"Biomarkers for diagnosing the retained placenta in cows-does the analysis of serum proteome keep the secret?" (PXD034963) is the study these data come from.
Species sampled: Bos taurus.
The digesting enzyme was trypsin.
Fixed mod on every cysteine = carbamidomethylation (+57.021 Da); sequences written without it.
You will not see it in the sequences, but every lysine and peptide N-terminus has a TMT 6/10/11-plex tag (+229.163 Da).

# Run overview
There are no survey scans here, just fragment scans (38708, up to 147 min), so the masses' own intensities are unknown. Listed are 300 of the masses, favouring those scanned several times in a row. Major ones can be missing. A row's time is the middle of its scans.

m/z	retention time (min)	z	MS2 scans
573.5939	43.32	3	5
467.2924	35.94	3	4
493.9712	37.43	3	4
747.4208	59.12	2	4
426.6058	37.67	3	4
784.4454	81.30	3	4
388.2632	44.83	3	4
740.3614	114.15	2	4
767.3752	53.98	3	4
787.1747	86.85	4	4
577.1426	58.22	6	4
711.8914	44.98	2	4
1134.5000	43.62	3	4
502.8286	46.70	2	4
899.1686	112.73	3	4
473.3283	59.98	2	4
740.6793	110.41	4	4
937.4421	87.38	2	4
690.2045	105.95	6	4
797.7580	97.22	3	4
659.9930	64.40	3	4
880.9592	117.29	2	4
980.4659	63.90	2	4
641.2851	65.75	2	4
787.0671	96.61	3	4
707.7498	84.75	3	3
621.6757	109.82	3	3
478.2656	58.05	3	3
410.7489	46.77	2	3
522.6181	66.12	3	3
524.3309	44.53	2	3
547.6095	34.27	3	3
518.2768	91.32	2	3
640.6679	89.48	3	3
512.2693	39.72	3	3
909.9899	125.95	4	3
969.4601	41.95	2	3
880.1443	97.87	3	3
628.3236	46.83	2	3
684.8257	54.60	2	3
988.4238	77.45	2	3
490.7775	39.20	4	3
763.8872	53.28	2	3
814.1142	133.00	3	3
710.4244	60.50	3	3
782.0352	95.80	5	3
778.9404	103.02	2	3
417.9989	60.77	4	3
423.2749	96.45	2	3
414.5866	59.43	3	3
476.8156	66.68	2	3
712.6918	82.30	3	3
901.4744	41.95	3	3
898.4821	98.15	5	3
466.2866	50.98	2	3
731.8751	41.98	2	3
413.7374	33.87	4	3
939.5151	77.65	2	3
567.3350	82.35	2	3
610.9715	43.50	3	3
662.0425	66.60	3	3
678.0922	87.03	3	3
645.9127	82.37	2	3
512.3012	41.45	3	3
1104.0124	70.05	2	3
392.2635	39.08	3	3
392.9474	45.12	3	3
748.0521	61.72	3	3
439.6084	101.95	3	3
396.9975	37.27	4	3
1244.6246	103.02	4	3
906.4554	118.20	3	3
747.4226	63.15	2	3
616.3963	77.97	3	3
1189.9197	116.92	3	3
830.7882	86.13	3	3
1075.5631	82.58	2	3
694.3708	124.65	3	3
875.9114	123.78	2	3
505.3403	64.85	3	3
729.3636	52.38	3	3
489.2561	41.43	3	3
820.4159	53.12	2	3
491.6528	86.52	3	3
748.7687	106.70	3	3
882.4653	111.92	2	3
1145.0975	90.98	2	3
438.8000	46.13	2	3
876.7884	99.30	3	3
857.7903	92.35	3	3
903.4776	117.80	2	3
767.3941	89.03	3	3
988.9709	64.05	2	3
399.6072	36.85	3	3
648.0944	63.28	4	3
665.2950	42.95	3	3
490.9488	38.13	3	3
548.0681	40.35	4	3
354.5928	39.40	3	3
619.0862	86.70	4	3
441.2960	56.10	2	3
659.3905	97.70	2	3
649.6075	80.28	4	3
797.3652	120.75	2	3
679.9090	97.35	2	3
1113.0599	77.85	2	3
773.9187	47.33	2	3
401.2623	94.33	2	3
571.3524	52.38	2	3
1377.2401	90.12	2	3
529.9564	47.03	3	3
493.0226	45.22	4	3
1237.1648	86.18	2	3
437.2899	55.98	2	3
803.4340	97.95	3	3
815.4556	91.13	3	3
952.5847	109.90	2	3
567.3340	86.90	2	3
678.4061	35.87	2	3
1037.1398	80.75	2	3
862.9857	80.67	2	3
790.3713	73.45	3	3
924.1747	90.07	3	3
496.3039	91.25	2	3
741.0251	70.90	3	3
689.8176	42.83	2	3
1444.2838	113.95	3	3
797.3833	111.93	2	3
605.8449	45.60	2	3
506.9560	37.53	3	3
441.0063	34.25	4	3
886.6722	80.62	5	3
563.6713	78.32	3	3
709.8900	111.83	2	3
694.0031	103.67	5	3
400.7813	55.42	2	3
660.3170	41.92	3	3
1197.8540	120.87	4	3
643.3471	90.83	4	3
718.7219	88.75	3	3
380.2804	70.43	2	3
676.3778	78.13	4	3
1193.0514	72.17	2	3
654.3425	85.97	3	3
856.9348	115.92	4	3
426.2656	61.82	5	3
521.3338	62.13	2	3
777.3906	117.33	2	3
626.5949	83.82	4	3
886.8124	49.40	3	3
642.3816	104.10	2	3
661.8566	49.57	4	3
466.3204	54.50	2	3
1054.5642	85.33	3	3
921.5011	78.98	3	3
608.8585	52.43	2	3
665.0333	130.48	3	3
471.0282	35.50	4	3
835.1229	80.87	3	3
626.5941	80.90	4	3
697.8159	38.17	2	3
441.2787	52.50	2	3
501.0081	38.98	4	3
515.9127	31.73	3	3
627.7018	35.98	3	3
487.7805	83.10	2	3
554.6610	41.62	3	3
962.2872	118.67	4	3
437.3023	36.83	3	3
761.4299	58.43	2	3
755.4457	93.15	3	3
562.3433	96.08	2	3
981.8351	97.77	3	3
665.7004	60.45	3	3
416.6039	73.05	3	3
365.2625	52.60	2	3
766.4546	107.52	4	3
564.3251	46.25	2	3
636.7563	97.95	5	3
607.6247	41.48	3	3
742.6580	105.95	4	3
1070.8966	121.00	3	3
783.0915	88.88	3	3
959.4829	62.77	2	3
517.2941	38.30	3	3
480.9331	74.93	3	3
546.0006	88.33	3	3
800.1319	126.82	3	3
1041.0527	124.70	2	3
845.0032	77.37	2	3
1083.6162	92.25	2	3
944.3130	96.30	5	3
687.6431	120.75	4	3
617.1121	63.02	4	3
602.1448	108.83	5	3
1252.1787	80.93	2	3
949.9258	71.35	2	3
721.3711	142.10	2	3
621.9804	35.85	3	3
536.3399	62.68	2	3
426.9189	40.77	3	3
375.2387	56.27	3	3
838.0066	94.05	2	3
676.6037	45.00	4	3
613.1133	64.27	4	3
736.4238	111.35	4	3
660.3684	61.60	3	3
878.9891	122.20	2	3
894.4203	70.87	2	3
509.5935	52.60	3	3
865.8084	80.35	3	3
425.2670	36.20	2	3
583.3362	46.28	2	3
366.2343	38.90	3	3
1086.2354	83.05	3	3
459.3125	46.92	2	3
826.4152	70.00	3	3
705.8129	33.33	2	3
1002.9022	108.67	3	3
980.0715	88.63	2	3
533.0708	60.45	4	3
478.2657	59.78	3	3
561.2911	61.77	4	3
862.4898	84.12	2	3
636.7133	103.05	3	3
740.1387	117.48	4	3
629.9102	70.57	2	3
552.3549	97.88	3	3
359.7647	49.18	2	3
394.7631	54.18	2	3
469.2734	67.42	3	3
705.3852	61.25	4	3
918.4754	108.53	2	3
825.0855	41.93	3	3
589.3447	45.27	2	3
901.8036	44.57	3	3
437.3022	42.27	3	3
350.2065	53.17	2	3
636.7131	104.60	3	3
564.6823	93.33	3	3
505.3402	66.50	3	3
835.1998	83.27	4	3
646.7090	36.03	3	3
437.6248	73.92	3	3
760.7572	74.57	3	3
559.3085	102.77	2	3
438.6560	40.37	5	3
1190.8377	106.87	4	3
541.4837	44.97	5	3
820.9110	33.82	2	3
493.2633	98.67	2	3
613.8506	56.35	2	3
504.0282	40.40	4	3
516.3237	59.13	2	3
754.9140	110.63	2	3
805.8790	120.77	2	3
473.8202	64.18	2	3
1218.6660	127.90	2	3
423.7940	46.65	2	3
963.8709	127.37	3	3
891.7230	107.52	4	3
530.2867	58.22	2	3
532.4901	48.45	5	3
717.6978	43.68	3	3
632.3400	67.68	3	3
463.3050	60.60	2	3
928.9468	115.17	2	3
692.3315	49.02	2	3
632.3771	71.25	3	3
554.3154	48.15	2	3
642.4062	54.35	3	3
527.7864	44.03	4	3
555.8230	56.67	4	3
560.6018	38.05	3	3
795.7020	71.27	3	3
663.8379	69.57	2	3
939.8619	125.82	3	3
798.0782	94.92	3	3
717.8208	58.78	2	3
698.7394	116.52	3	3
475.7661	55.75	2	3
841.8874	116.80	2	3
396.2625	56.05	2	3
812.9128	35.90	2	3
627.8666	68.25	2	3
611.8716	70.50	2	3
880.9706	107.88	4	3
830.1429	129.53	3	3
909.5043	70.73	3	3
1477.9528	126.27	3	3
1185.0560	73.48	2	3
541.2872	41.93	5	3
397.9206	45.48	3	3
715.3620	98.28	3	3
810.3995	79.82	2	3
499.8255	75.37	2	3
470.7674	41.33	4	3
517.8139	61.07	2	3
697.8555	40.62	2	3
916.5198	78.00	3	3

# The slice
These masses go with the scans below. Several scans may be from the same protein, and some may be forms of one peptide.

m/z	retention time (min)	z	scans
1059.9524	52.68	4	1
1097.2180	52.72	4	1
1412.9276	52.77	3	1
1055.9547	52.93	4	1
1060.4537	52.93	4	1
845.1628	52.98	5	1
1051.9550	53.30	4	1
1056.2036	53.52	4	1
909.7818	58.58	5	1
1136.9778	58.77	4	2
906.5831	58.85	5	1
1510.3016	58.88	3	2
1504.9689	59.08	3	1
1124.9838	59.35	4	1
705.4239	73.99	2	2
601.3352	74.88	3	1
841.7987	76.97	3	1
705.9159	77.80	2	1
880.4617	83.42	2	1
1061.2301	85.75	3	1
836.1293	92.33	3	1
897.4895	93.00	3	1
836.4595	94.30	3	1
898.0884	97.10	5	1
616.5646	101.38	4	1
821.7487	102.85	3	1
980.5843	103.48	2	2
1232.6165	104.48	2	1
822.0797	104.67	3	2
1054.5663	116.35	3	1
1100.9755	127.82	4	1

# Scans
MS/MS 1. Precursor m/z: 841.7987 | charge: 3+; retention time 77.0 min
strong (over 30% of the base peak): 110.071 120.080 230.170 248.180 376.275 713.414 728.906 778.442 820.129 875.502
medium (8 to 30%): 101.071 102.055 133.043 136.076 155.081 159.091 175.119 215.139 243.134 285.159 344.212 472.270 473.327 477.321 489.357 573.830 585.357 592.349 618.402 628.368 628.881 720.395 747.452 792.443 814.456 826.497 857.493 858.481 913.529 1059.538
Leading candidate: NQLQLSVGNAM[+15.9949]FVQEELK via the M+1 peak
Reliability: 0.98
Matched peaks: 101.071 imm(Q), 102.055 imm(E), 120.080 imm(F), 230.170 whole tag, 344.212 b1, 376.275 y1, 472.270 b2, 489.357 y2, 585.357 b3, 618.402 y3, 713.414 b4, 820.129 p-CH4SO+++, 826.497 b5, 857.493 y5-H2O, 858.481 y5-NH3, 875.502 y5, 913.529 b6

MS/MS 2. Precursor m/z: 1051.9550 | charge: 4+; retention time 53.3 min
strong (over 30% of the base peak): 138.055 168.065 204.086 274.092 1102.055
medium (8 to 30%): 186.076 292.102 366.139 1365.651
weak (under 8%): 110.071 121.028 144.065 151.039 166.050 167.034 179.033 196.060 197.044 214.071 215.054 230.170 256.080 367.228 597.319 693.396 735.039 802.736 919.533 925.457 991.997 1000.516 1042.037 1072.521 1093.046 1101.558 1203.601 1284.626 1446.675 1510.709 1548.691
Leading candidate: HTEQAEFHVSDN[+2204.7724]K
Reliability: 0.90
Matched peaks: 110.071 imm(H), 138.055 ox HexNAc fragment, 144.065 ox HexNAc fragment, 168.065 ox HexNAc-2H2O, 186.076 ox HexNAc-H2O, 204.086 ox HexNAc, 230.170 whole tag, 274.092 ox NeuAc-H2O, 292.102 ox NeuAc, 366.139 ox HexHexNAc, 367.228 b1, 597.319 b3, 735.039 Y1+++, 802.736 Y2+++, 925.457 b6, 1000.516 Y0++, 1072.521 b7, 1102.055 Y1++, 1203.601 Y2++, 1284.626 Y3++, 1365.651 Y4++, 1446.675 Y5++, 1510.709 b11

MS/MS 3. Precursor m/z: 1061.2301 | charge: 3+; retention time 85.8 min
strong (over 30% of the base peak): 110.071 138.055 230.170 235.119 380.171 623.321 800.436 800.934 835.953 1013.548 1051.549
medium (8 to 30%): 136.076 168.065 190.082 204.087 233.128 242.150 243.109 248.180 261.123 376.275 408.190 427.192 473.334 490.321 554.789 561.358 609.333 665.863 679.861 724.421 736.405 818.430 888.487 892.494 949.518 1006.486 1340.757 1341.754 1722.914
Leading candidate: EIHHSFQHLLQALNQPSNQLQLSVGN
Reliability: 0.90
Matched peaks: 110.071 imm(H), 190.082 y2, 230.170 whole tag, 427.192 NQPS internal, 554.789 b7++, 623.321 b8++, 679.861 b9++, 736.405 b10++, 800.436 b11++, 800.934 b11++ M+1, 835.953 b12++, 892.494 b13++, 949.518 b14++, 1013.548 b15++

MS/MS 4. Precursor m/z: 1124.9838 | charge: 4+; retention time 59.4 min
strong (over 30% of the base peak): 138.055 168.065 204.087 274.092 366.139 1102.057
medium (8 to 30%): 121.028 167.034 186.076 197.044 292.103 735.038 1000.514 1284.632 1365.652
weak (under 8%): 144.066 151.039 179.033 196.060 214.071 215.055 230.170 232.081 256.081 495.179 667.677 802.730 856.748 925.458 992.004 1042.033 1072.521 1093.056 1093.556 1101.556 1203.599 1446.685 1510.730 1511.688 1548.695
Leading candidate: HTEQAEFHVSDN[+2495.8679]K via the M+1 peak
Reliability: 0.90
Matched peaks: 138.055 ox HexNAc fragment, 144.066 ox HexNAc fragment, 168.065 ox HexNAc-2H2O, 186.076 ox HexNAc-H2O, 204.087 ox HexNAc, 230.170 whole tag, 274.092 ox NeuAc-H2O, 292.103 ox NeuAc, 366.139 ox HexHexNAc, 735.038 Y1+++, 802.730 Y2+++, 856.748 Y3+++, 925.458 b6, 1000.514 Y0++, 1072.521 b7, 1102.057 Y1++, 1203.599 Y2++, 1284.632 Y3++, 1365.652 Y4++, 1446.685 Y5++, 1510.730 b11

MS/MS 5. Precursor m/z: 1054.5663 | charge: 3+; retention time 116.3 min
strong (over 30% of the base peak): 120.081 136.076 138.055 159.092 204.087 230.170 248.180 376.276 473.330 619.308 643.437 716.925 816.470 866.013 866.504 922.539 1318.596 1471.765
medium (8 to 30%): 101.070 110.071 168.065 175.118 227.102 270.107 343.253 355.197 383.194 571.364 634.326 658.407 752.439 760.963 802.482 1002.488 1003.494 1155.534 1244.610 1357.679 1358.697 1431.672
Leading candidate: LLDKFIEDAQVLYSSEAFPTNFR
Reliability: 0.90
Matched peaks: 101.070 imm(Q), 120.081 imm(F), 136.076 imm(Y), 175.118 y1, 230.170 whole tag, 343.253 b1, 571.364 b3, 634.326 y5, 716.925 b8++, 752.439 b9++, 816.470 b10++, 866.013 b11++, 922.539 b12++, 1155.534 y10, 1318.596 y11, 1431.672 y12

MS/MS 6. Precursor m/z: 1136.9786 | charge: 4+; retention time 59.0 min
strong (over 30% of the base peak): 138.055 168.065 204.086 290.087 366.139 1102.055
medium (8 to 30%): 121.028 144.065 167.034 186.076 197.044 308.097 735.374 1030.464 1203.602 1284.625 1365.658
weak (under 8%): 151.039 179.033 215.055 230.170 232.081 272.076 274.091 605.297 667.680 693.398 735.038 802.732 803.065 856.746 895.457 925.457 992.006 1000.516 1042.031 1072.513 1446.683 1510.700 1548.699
Leading candidate: HTEQAEFHVSDN[+2543.8526]K via the M+1 peak
Reliability: 0.90
Matched peaks: 138.055 ox HexNAc fragment, 144.065 ox HexNAc fragment, 168.065 ox HexNAc-2H2O, 186.076 ox HexNAc-H2O, 204.086 ox HexNAc, 230.170 whole tag, 290.087 ox NeuGc-H2O, 308.097 ox NeuGc, 366.139 ox HexHexNAc, 605.297 b8++, 735.038 Y1+++, 735.374 Y1+++ M+1, 802.732 Y2+++, 803.065 Y2+++ M+1, 856.746 Y3+++, 925.457 b6, 1000.516 Y0++, 1072.513 b7, 1102.055 Y1++, 1203.602 Y2++, 1284.625 Y3++, 1365.658 Y4++, 1446.683 Y5++, 1510.700 b11

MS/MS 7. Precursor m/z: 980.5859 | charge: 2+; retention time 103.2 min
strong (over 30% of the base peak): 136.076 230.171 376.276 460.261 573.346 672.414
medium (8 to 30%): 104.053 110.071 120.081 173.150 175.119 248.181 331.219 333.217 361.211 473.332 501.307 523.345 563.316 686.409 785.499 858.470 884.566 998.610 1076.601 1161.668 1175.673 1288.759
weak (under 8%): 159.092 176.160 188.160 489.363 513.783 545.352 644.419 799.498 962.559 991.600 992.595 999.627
Leading candidate: TELVLVNYIYFK
Reliability: 0.99
Matched peaks: 120.081 imm(F), 136.076 imm(Y), 230.171 whole tag, 331.219 b1, 376.276 y1, 460.261 b2, 523.345 y2, 545.352 a3, 573.346 b3, 644.419 a4, 672.414 b4, 686.409 y3, 785.499 b5, 799.498 y4, 884.566 b6, 962.559 y5, 998.610 b7, 1076.601 y6, 1161.668 b8, 1175.673 y7, 1288.759 y8

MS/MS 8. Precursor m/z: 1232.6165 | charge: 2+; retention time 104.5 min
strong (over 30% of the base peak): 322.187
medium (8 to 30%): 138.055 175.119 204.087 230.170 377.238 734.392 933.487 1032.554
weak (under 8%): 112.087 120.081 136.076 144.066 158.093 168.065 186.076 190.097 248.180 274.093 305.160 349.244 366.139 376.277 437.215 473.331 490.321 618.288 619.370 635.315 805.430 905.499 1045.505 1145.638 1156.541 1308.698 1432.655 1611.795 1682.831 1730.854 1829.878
Leading candidate: FIEDAQVLYSSEAFPTN[+0.9840]FR
Reliability: 0.99
Matched peaks: 112.087 imm(R-NH3), 120.081 imm(F), 136.076 imm(Y), 158.093 y1-NH3, 175.119 y1, 230.170 whole tag, 305.160 y2-NH3, 322.187 y2, 349.244 a1, 377.238 b1, 437.215 y3, 490.321 b2, 618.288 y5-NH3, 619.370 b3, 635.315 y5, 734.392 b4, 805.430 b5, 933.487 b6, 1032.554 b7, 1145.638 b8, 1308.698 b9, 1611.795 b12, 1682.831 b13, 1730.854 y15

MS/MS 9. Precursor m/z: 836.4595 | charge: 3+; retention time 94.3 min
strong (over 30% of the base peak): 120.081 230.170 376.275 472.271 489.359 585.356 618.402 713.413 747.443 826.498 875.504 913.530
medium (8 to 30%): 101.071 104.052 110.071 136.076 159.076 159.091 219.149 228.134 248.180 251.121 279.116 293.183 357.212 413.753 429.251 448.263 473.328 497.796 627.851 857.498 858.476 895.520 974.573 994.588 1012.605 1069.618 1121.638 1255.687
Leading candidate: NQLQLSVGN[+0.9840]AMFVQEELK
Reliability: 0.60
Alternative assignments: NQLQLSVGNAMFVQEELK via the M+1 peak (confidence 0.35)
Matched peaks (first sequence): 101.071 imm(Q), 104.052 imm(M), 120.081 imm(F), 228.134 VQ internal, 230.170 whole tag, 251.121 MF-CO internal, 279.116 MF internal, 357.212 LSVG internal, 376.275 y1, 429.251 y5-H2O++, 472.271 b2, 489.359 y2, 585.356 b3, 618.402 y3, 713.413 b4, 747.443 y4, 826.498 b5, 857.498 y5-H2O, 858.476 y5-NH3, 875.504 y5, 895.520 b6-H2O, 913.530 b6, 974.573 y6, 994.588 b7-H2O, 1012.605 b7, 1069.618 b8, 1121.638 y7, 1255.687 b10

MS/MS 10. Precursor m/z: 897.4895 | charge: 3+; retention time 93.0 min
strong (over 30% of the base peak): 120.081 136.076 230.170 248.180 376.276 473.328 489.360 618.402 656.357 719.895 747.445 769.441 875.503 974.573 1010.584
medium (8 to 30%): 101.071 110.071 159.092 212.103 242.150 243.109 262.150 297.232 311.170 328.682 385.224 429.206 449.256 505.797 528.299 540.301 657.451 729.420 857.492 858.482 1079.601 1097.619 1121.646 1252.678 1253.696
Leading candidate: PSNQLQLSVGNAMFVQEELK
Reliability: 0.99
Matched peaks: 101.071 imm(Q), 120.081 imm(F), 230.170 whole tag, 242.150 QL internal, 243.109 NQ internal, 376.276 y1, 489.360 y2, 528.299 b3, 618.402 y3, 656.357 b4, 747.445 y4, 769.441 b5, 857.492 y5-H2O, 858.482 y5-NH3, 875.503 y5, 974.573 y6, 1010.584 b7, 1079.601 b8-H2O, 1097.619 b8, 1121.646 y7, 1252.678 y8, 1253.696 b10

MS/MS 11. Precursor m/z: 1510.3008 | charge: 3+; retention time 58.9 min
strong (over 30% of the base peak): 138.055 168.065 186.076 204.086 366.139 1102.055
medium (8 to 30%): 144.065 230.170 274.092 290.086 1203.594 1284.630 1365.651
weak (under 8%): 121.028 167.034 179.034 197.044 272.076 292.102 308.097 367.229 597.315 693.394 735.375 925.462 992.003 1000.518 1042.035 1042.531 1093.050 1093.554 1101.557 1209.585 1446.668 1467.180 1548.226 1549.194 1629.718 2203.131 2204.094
Leading candidate: HTEQAEFHVSDN[+2527.8577]K via the M+1 peak
Reliability: 0.90
Matched peaks: 138.055 ox HexNAc fragment, 144.065 ox HexNAc fragment, 168.065 ox HexNAc-2H2O, 186.076 ox HexNAc-H2O, 204.086 ox HexNAc, 230.170 whole tag, 274.092 ox NeuAc-H2O, 290.086 ox NeuGc-H2O, 292.102 ox NeuAc, 308.097 ox NeuGc, 366.139 ox HexHexNAc, 367.229 b1, 597.315 b3, 925.462 b6, 1000.518 Y0++, 1102.055 Y1++, 1203.594 Y2++, 1209.585 b8, 1284.630 Y3++, 1365.651 Y4++, 1446.668 Y5++, 2203.131 Y1

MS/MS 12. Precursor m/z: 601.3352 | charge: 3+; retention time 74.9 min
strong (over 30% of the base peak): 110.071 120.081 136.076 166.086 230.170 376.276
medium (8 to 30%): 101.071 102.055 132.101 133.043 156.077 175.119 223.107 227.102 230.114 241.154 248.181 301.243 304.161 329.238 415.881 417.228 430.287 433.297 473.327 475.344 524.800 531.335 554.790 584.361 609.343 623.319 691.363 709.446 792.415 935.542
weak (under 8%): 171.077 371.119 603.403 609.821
Leading candidate: EIHHSFQHLLQAL
Reliability: 0.30
Matched peaks: 101.071 imm(Q), 102.055 imm(E), 110.071 imm(H), 120.081 imm(F), 132.101 y1, 230.170 whole tag, 417.228 b5++, 554.790 b7++, 623.319 b8++

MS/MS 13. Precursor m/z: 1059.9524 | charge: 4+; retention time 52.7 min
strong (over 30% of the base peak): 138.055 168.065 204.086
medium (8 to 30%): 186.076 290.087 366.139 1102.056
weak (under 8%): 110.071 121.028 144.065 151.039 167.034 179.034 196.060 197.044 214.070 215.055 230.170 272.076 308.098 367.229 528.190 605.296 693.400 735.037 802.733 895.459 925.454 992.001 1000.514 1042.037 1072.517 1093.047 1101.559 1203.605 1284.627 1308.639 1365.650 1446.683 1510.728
Leading candidate: HTEQAEFHVSDN[+2236.7623]K
Reliability: 0.90
Matched peaks: 110.071 imm(H), 138.055 ox HexNAc fragment, 144.065 ox HexNAc fragment, 168.065 ox HexNAc-2H2O, 186.076 ox HexNAc-H2O, 204.086 ox HexNAc, 230.170 whole tag, 290.087 ox NeuGc-H2O, 308.098 ox NeuGc, 366.139 ox HexHexNAc, 367.229 b1, 528.190 ox Hex2HexNAc, 605.296 b8++, 735.037 Y1+++, 802.733 Y2+++, 925.454 b6, 1000.514 Y0++, 1072.517 b7, 1102.056 Y1++, 1203.605 Y2++, 1284.627 Y3++, 1308.639 b9, 1365.650 Y4++, 1446.683 Y5++, 1510.728 b11

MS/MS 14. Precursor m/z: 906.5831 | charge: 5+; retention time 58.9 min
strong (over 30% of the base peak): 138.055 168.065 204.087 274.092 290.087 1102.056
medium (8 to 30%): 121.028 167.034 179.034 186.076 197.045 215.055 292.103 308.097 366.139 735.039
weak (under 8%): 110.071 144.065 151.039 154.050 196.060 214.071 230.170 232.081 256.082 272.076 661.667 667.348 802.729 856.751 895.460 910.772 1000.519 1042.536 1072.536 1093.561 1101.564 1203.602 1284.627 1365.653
Leading candidate: none found

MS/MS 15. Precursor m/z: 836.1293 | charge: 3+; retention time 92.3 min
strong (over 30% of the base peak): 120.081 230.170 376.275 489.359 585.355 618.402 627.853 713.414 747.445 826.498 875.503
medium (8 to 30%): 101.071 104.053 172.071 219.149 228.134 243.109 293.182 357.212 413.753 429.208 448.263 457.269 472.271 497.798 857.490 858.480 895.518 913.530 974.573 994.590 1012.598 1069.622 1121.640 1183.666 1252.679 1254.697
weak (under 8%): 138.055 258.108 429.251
Compared with scan 10, this peptide measures about 184.08 Da lighter. Recurring here: scan 10's y1, y2, y3, y4, y5, y6, y7 and y8. Moved by the same mass: that scan's b4 to 472.271 (b2 here), b5 to 585.355 (b3 here), b7 to 826.498 (b5 here), b8 to 913.530 (b6 here), b10 to 1069.622 (b8 here).
Leading candidate: NQLQLSVGNAMFVQEELK
Reliability: 0.99
Matched peaks: 101.071 imm(Q), 104.053 imm(M), 120.081 imm(F), 172.071 GN internal, 228.134 VQ internal, 230.170 whole tag, 243.109 GNA internal, 258.108 QE internal, 357.212 LSVG internal, 376.275 y1, 429.251 y5-H2O++, 472.271 b2, 489.359 y2, 585.355 b3, 618.402 y3, 713.414 b4, 747.445 y4, 826.498 b5, 857.490 y5-H2O, 858.480 y5-NH3, 875.503 y5, 895.518 b6-H2O, 913.530 b6, 974.573 y6, 994.590 b7-H2O, 1012.598 b7, 1069.622 b8, 1121.640 y7, 1183.666 b9, 1252.679 y8, 1254.697 b10

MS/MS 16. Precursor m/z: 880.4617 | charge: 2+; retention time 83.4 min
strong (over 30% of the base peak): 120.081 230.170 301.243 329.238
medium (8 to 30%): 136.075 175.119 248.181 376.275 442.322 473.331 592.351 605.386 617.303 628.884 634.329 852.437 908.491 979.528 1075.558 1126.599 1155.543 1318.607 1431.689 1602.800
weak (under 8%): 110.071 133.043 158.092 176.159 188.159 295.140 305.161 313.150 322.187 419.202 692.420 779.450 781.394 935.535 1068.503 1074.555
Compared with scan 5, the neutral mass is about 1401.77 Da lighter. Recurring here: that scan's y1, y5, y10, y11 and y12.
Leading candidate: VLYSSEAFPTNFR
Reliability: 0.99
Matched peaks: 120.081 imm(F), 136.075 imm(Y), 158.092 y1-NH3, 175.119 y1, 230.170 whole tag, 295.140 PTN-H2O internal, 301.243 a1, 305.161 y2-NH3, 313.150 PTN internal, 322.187 y2, 329.238 b1, 419.202 y3-NH3, 442.322 b2, 605.386 b3, 617.303 y5-NH3, 634.329 y5, 692.420 b4, 779.450 b5, 781.394 y6, 852.437 y7, 908.491 b6, 979.528 b7, 1068.503 y9, 1126.599 b8, 1155.543 y10, 1318.607 y11, 1431.689 y12

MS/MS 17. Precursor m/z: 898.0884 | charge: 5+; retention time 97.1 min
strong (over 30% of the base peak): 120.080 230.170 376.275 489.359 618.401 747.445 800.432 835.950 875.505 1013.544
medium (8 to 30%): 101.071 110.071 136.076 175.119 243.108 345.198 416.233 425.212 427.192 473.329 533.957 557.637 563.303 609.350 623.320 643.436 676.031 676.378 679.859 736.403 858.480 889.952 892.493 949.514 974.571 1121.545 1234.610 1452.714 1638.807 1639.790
Relative to scan 3, this peptide measures about 1304.74 Da heavier. Shared peaks include scan 3's b8++, b9++, b10++, b11++, b12++, b13++, b14++ and b15++.
Leading candidate: EIHHSFQHLLQALNQPSNQLQLSVGNAMFVQEELK
Reliability: 0.90
Matched peaks: 101.071 imm(Q), 110.071 imm(H), 120.080 imm(F), 230.170 whole tag, 243.108 NQ internal, 376.275 y1, 427.192 NQPS internal, 489.359 y2, 533.957 b11+++, 557.637 b12+++, 609.350 b3, 618.401 y3, 623.320 b8++, 676.031 b15+++, 679.859 b9++, 736.403 b10++, 747.445 y4, 800.432 b11++, 835.950 b12++, 858.480 y5-NH3, 875.505 y5, 892.493 b13++, 949.514 b14++, 974.571 y6, 1013.544 b15++
Probable second peptide in the scan: DAFLGSFLYEYSR [z=2] - 175.119 y1, 416.233 b2, 425.212 y3, 563.303 b3, 1234.610 y10, 1452.714 y12

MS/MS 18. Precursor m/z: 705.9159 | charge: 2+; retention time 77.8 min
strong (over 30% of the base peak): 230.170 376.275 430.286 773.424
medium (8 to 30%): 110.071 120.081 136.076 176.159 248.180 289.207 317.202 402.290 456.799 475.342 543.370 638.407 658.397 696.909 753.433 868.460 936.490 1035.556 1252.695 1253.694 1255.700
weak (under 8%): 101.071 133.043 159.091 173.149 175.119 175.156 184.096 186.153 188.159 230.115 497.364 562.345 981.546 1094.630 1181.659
Leading candidate: SLIN[+0.9840]DYVK
Reliability: 0.99
Matched peaks: 136.076 imm(Y), 230.170 whole tag, 289.207 a1, 317.202 b1, 376.275 y1, 402.290 a2, 430.286 b2, 475.342 y2, 543.370 b3, 638.407 y3, 658.397 b4, 696.909 p-H2O++, 753.433 y4, 773.424 b5, 868.460 y5, 936.490 b6, 981.546 y6, 1035.556 b7, 1094.630 y7

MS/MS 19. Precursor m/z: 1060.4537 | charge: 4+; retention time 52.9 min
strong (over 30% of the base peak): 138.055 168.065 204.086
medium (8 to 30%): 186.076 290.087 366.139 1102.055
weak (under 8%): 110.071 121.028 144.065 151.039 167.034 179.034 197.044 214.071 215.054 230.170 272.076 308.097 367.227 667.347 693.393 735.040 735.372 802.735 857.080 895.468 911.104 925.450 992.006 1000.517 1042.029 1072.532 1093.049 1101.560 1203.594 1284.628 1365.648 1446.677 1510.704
Leading candidate: HTEQAEFHVSDN[+2236.7623]K via the M+2 peak
Reliability: 0.90
Matched peaks: 110.071 imm(H), 138.055 ox HexNAc fragment, 144.065 ox HexNAc fragment, 168.065 ox HexNAc-2H2O, 186.076 ox HexNAc-H2O, 204.086 ox HexNAc, 230.170 whole tag, 290.087 ox NeuGc-H2O, 308.097 ox NeuGc, 366.139 ox HexHexNAc, 367.227 b1, 667.347 Y0+++, 735.040 Y1+++, 735.372 Y1+++ M+1, 802.735 Y2+++, 925.450 b6, 1000.517 Y0++, 1072.532 b7, 1102.055 Y1++, 1203.594 Y2++, 1284.628 Y3++, 1365.648 Y4++, 1446.677 Y5++, 1510.704 b11

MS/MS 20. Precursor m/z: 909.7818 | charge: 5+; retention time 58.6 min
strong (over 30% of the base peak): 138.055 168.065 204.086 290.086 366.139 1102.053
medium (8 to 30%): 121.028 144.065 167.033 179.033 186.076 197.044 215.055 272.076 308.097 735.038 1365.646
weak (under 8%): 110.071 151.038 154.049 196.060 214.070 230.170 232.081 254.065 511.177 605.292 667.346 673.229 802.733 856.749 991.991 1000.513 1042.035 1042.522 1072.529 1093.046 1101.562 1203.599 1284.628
Leading candidate: unassigned

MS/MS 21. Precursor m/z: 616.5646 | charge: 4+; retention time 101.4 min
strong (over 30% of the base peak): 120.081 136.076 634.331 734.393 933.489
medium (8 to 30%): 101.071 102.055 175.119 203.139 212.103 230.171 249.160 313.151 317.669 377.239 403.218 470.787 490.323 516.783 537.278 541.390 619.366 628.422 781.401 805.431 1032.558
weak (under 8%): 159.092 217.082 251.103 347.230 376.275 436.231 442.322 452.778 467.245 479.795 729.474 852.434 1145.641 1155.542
Relative to scan 8, the neutral mass is about 0.99 Da lighter. The peaks in common include that scan's b2, b3, b4, b5, b6, b7, b8 and y1. Moved by the same mass: scan 8's y3 to 436.231, y5 to 634.331.
Leading candidate: FIEDAQVLYSSEAFPTNFR
Reliability: 0.99
Matched peaks: 101.071 imm(Q), 102.055 imm(E), 120.081 imm(F), 136.076 imm(Y), 175.119 y1, 217.082 SE internal, 230.171 whole tag, 251.103 YS internal, 313.151 PTN internal, 317.669 y5++, 377.239 b1, 436.231 y3, 490.323 b2, 537.278 y4, 619.366 b3, 634.331 y5, 734.393 b4, 781.401 y6, 805.431 b5, 852.434 y7, 933.489 b6, 1032.558 b7, 1145.641 b8, 1155.542 y10

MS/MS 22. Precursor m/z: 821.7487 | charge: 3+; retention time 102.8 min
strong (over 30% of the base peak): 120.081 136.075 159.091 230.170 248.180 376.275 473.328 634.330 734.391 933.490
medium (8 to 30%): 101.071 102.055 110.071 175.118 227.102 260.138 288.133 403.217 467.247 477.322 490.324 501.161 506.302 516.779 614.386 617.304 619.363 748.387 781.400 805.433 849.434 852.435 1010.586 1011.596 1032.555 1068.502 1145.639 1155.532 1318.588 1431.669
The same neutral mass as scan 21, in a different charge state. The peaks in common include scan 21's b6, b7, b8, y1, y5, y6, y7 and y10.
Leading candidate: FIEDAQVLYSSEAFPTNFR
Reliability: 0.99
Matched peaks: 101.071 imm(Q), 102.055 imm(E), 120.081 imm(F), 136.075 imm(Y), 175.118 y1, 230.170 whole tag, 260.138 y4-H2O++, 490.324 b2, 617.304 y5-NH3, 619.363 b3, 634.330 y5, 734.391 b4, 781.400 y6, 805.433 b5, 852.435 y7, 933.490 b6, 1032.555 b7, 1068.502 y9, 1145.639 b8, 1155.532 y10, 1318.588 y11, 1431.669 y12

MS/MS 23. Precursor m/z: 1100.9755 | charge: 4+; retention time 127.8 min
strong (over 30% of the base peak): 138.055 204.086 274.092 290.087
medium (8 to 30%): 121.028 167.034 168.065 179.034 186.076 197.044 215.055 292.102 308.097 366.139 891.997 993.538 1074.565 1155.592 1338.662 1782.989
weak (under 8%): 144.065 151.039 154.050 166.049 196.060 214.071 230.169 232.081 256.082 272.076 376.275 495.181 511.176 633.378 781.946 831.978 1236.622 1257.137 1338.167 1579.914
Leading candidate: FNLTEIQEK plus an N-glycan near 2821 Da; its composition is open
Reliability: 0.90
Matched peaks: 138.055 ox HexNAc fragment, 144.065 ox HexNAc fragment, 168.065 ox HexNAc-2H2O, 186.076 ox HexNAc-H2O, 204.086 ox HexNAc, 230.169 whole tag, 274.092 ox NeuAc-H2O, 292.102 ox NeuAc, 366.139 ox HexHexNAc, 376.275 y1, 633.378 y3, 891.997 Y1++, 993.538 Y2++, 1074.565 Y3++, 1155.592 Y4++, 1236.622 Y5++, 1579.914 Y0, 1782.989 Y1

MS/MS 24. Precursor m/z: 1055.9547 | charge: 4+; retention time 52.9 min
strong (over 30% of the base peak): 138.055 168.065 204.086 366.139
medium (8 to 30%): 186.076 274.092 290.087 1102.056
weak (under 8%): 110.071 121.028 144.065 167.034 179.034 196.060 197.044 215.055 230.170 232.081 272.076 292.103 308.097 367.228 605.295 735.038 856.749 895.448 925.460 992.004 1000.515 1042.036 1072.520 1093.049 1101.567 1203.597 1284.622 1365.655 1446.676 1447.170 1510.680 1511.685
Leading candidate: HTEQAEFHVSDN[+2220.7674]K
Reliability: 0.90
Matched peaks: 110.071 imm(H), 138.055 ox HexNAc fragment, 144.065 ox HexNAc fragment, 168.065 ox HexNAc-2H2O, 186.076 ox HexNAc-H2O, 204.086 ox HexNAc, 230.170 whole tag, 274.092 ox NeuAc-H2O, 290.087 ox NeuGc-H2O, 292.103 ox NeuAc, 308.097 ox NeuGc, 366.139 ox HexHexNAc, 367.228 b1, 605.295 b8++, 735.038 Y1+++, 856.749 Y3+++, 925.460 b6, 1000.515 Y0++, 1072.520 b7, 1102.056 Y1++, 1203.597 Y2++, 1284.622 Y3++, 1365.655 Y4++, 1446.676 Y5++, 1447.170 Y5++ M+1

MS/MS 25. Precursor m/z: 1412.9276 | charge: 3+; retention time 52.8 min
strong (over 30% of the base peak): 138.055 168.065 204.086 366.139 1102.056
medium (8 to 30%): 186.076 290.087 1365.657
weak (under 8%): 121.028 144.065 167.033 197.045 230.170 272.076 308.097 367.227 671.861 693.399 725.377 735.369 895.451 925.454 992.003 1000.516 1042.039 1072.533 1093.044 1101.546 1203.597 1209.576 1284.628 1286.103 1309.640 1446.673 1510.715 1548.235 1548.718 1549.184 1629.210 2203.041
Leading candidate: HTEQAEFHVSDN[+2236.7623]K
Reliability: 0.90
Matched peaks: 138.055 ox HexNAc fragment, 144.065 ox HexNAc fragment, 168.065 ox HexNAc-2H2O, 186.076 ox HexNAc-H2O, 204.086 ox HexNAc, 230.170 whole tag, 290.087 ox NeuGc-H2O, 308.097 ox NeuGc, 366.139 ox HexHexNAc, 367.227 b1, 725.377 b4, 925.454 b6, 1000.516 Y0++, 1072.533 b7, 1102.056 Y1++, 1203.597 Y2++, 1209.576 b8, 1284.628 Y3++, 1365.657 Y4++, 1446.673 Y5++, 1510.715 b11

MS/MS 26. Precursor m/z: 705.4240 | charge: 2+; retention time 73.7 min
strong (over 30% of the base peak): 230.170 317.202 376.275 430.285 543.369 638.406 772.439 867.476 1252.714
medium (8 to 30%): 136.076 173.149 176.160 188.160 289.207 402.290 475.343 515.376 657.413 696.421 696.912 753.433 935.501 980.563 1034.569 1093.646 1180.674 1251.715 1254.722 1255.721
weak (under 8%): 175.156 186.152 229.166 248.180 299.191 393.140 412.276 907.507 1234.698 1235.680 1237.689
Against scan 18, this peptide measures about 0.98 Da lighter. Recurring here: that scan's b1, b2, b3, y1, y2, y3 and y4. Moved by the same mass: that scan's b4 to 657.413, b5 to 772.439, b6 to 935.501, b7 to 1034.569, y5 to 867.476.
Leading candidate: SLINDYVK
Reliability: 0.99
Matched peaks: 136.076 imm(Y), 230.170 whole tag, 289.207 a1, 317.202 b1, 376.275 y1, 393.140 NDY internal, 402.290 a2, 412.276 b2-H2O, 430.285 b2, 475.343 y2, 515.376 a3, 543.369 b3, 638.406 y3, 657.413 b4, 696.421 p-H2O++, 696.912 p-NH3++, 753.433 y4, 772.439 b5, 867.476 y5, 907.507 a6, 935.501 b6, 980.563 y6, 1034.569 b7, 1093.646 y7

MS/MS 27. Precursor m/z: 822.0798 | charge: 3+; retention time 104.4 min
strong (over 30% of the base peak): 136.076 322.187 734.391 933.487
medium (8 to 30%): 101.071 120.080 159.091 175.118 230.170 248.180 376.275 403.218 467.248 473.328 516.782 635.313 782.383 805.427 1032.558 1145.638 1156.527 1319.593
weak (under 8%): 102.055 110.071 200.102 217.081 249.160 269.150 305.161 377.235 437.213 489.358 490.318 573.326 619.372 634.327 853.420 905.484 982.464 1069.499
Same neutral mass as scan 8, at another charge and at about the same time. Shared peaks include scan 8's b5, b6, b7, b8, y1, y2, y3 and y5.
Leading candidate: FIEDAQVLYSSEAFPTN[+0.9840]FR
Reliability: 0.99
Matched peaks: 101.071 imm(Q), 102.055 imm(E), 120.080 imm(F), 136.076 imm(Y), 175.118 y1, 200.102 AQ internal, 217.081 SE internal, 230.170 whole tag, 305.161 y2-NH3, 322.187 y2, 377.235 b1, 437.213 y3, 490.318 b2, 619.372 b3, 635.313 y5, 734.391 b4, 782.383 y6, 805.427 b5, 853.420 y7, 933.487 b6, 982.464 y8, 1032.558 b7, 1069.499 y9, 1145.638 b8, 1156.527 y10, 1319.593 y11

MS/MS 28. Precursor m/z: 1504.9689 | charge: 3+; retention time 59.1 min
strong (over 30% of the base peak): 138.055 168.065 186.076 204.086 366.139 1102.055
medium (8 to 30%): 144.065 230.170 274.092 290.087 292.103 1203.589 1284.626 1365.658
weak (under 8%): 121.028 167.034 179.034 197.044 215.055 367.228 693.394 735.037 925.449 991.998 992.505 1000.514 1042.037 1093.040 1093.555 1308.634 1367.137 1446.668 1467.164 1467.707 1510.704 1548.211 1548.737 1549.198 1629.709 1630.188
Leading candidate: HTEQAEFHVSDN[+2511.8628]K via the M+1 peak
Reliability: 0.90
Matched peaks: 138.055 ox HexNAc fragment, 144.065 ox HexNAc fragment, 168.065 ox HexNAc-2H2O, 186.076 ox HexNAc-H2O, 204.086 ox HexNAc, 230.170 whole tag, 274.092 ox NeuAc-H2O, 290.087 ox NeuGc-H2O, 292.103 ox NeuAc, 366.139 ox HexHexNAc, 367.228 b1, 735.037 Y1+++, 925.449 b6, 1000.514 Y0++, 1102.055 Y1++, 1203.589 Y2++, 1284.626 Y3++, 1308.634 b9, 1365.658 Y4++, 1446.668 Y5++, 1510.704 b11

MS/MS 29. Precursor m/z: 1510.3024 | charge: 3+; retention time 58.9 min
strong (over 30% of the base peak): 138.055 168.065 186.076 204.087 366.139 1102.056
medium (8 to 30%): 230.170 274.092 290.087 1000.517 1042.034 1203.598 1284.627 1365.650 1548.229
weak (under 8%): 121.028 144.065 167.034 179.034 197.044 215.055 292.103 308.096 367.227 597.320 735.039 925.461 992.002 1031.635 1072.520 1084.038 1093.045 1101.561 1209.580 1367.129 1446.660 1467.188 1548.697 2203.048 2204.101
Leading candidate: HTEQAEFHVSDN[+2527.8577]K via the M+1 peak
Reliability: 0.90
Matched peaks: 138.055 ox HexNAc fragment, 144.065 ox HexNAc fragment, 168.065 ox HexNAc-2H2O, 186.076 ox HexNAc-H2O, 204.087 ox HexNAc, 230.170 whole tag, 274.092 ox NeuAc-H2O, 290.087 ox NeuGc-H2O, 292.103 ox NeuAc, 308.096 ox NeuGc, 366.139 ox HexHexNAc, 367.227 b1, 597.320 b3, 735.039 Y1+++, 925.461 b6, 1000.517 Y0++, 1072.520 b7, 1102.056 Y1++, 1203.598 Y2++, 1209.580 b8, 1284.627 Y3++, 1365.650 Y4++, 1446.660 Y5++

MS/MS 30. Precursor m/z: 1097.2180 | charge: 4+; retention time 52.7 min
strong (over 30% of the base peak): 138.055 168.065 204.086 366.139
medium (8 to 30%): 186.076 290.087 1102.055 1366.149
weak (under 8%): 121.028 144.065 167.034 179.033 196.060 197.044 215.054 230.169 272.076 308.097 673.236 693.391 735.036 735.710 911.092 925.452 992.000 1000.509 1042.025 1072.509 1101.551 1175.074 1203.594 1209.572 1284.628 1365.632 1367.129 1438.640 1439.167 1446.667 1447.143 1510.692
Leading candidate: HTEQAEFHVSDNK with an N-glycan of about 2385 Da, composition not settled, taking the precursor as the M+1 isotope peak
Reliability: 0.90
Matched peaks: 138.055 ox HexNAc fragment, 144.065 ox HexNAc fragment, 168.065 ox HexNAc-2H2O, 186.076 ox HexNAc-H2O, 204.086 ox HexNAc, 230.169 whole tag, 366.139 ox HexHexNAc, 735.036 Y1+++, 925.452 b6, 1000.509 Y0++, 1072.509 b7, 1102.055 Y1++, 1175.074 Y1+Fuc++, 1203.594 Y2++, 1209.572 b8, 1284.628 Y3++, 1365.632 Y4++, 1446.667 Y5++, 1510.692 b11

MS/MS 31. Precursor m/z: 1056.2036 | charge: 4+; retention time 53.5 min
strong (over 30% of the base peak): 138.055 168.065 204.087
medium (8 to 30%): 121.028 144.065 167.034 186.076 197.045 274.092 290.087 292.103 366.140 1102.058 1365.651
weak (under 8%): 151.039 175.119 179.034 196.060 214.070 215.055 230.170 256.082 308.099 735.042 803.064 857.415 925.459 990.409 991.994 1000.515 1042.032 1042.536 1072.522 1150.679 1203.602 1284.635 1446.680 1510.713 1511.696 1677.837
Leading candidate: HTEQAEFHVSDN[+2220.7674]K via the M+1 peak
Reliability: 0.90
Matched peaks: 138.055 ox HexNAc fragment, 144.065 ox HexNAc fragment, 168.065 ox HexNAc-2H2O, 186.076 ox HexNAc-H2O, 204.087 ox HexNAc, 230.170 whole tag, 274.092 ox NeuAc-H2O, 290.087 ox NeuGc-H2O, 292.103 ox NeuAc, 308.099 ox NeuGc, 366.140 ox HexHexNAc, 735.042 Y1+++, 925.459 b6, 1000.515 Y0++, 1072.522 b7, 1102.058 Y1++, 1203.602 Y2++, 1284.635 Y3++, 1365.651 Y4++, 1446.680 Y5++, 1510.713 b11

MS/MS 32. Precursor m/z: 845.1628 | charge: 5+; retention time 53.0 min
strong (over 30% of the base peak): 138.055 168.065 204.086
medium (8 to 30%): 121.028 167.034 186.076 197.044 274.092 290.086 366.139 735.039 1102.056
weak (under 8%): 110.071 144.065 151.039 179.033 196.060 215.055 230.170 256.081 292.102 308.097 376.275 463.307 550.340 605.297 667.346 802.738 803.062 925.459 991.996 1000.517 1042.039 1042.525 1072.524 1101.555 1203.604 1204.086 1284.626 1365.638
Leading candidate: HTEQAEFHVSDN[+2220.7674]K via the M+1 peak
Reliability: 0.90
Matched peaks: 110.071 imm(H), 138.055 ox HexNAc fragment, 144.065 ox HexNAc fragment, 168.065 ox HexNAc-2H2O, 186.076 ox HexNAc-H2O, 204.086 ox HexNAc, 230.170 whole tag, 274.092 ox NeuAc-H2O, 290.086 ox NeuGc-H2O, 292.102 ox NeuAc, 308.097 ox NeuGc, 366.139 ox HexHexNAc, 376.275 y1, 605.297 b8++, 667.346 Y0+++, 735.039 Y1+++, 802.738 Y2+++, 925.459 b6, 1000.517 Y0++, 1072.524 b7, 1102.056 Y1++, 1203.604 Y2++, 1284.626 Y3++, 1365.638 Y4++

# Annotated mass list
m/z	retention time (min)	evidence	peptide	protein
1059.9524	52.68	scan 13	HTEQAEFHVSDN[+2236.7623]K	SERPINA3-1 (or a close relative)
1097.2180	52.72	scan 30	HTEQAEFHVSDNK carrying about 2385 Da of N-glycan of unsettled composition, taking the precursor as the M+1 isotope peak	SERPINA3-1 (or a close relative)
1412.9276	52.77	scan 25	HTEQAEFHVSDN[+2236.7623]K	SERPINA3-1 (or a close relative)
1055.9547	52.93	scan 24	HTEQAEFHVSDN[+2220.7674]K	SERPINA3-1 (or a close relative)
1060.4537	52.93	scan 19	HTEQAEFHVSDN[+2236.7623]K via the M+2 peak	SERPINA3-1 (or a close relative)
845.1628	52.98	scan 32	HTEQAEFHVSDN[+2220.7674]K via the M+1 peak	SERPINA3-1 (or a close relative)
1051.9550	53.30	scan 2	HTEQAEFHVSDN[+2204.7724]K	SERPINA3-1 (or a close relative)
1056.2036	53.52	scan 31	HTEQAEFHVSDN[+2220.7674]K via the M+1 peak	SERPINA3-1 (or a close relative)
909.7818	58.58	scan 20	no label	-
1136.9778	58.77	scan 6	HTEQAEFHVSDN[+2543.8526]K via the M+1 peak	SERPINA3-1 (or a close relative)
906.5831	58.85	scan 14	no label	-
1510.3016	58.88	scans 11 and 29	HTEQAEFHVSDN[+2527.8577]K via the M+1 peak	SERPINA3-1 (or a close relative)
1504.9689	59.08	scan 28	HTEQAEFHVSDN[+2511.8628]K via the M+1 peak	SERPINA3-1 (or a close relative)
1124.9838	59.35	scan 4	HTEQAEFHVSDN[+2495.8679]K via the M+1 peak	SERPINA3-1 (or a close relative)
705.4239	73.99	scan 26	SLINDYVK	SERPINA3-1 (or a close relative)
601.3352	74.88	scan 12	EIHHSFQHLLQAL (only a guess)	SERPINA3-1 (or a close relative), if the peptide is right
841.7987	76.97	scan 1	NQLQLSVGNAM[+15.9949]FVQEELK via the M+1 peak	SERPINA3-1 (or a close relative)
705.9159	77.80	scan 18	SLIN[+0.9840]DYVK	SERPINA3-1 (or a close relative)
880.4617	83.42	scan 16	VLYSSEAFPTNFR	SERPINA3-1 (or a close relative)
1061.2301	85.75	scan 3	EIHHSFQHLLQALNQPSNQLQLSVGN	SERPINA3-1 (or a close relative)
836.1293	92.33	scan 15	NQLQLSVGNAMFVQEELK	SERPINA3-1 (or a close relative)
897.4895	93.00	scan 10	PSNQLQLSVGNAMFVQEELK	SERPINA3-1 (or a close relative)
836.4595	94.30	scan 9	NQLQLSVGN[+0.9840]AMFVQEELK (uncertain)	SERPINA3-1 (or a close relative)
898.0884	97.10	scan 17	EIHHSFQHLLQALNQPSNQLQLSVGNAMFVQEELK	SERPINA3-1 (or a close relative)
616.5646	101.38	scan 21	FIEDAQVLYSSEAFPTNFR	SERPINA3-1 (or a close relative)
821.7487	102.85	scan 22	FIEDAQVLYSSEAFPTNFR	SERPINA3-1 (or a close relative)
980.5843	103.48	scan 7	TELVLVNYIYFK	SERPINA3-1 (or a close relative)
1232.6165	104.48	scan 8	FIEDAQVLYSSEAFPTN[+0.9840]FR	SERPINA3-1 (or a close relative)
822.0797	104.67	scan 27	FIEDAQVLYSSEAFPTN[+0.9840]FR	SERPINA3-1 (or a close relative)
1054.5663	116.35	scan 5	LLDKFIEDAQVLYSSEAFPTNFR	SERPINA3-1 (or a close relative)
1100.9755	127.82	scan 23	FNLTEIQEK, glycosylated (about 2821 Da of glycan, composition uncertain)	SERPINA3-1 (or a close relative)

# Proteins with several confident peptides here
- Scans 1, 2, 3, 4, 5, 6, 7, 8, 9, 10, 11, 13, 15, 16, 17, 18, 19, 21, 22, 23, 24, 25, 26, 27, 28, 29, 30, 31 and 32: 11 peptides of Serpin A3-1 (SERPINA3-1, Q9TTE1). These scans cover residues 99-165, 172-179, 197-208 and 219-231 of its 411 residues. Each could also come from a close relative. Scan 12 may belong here too.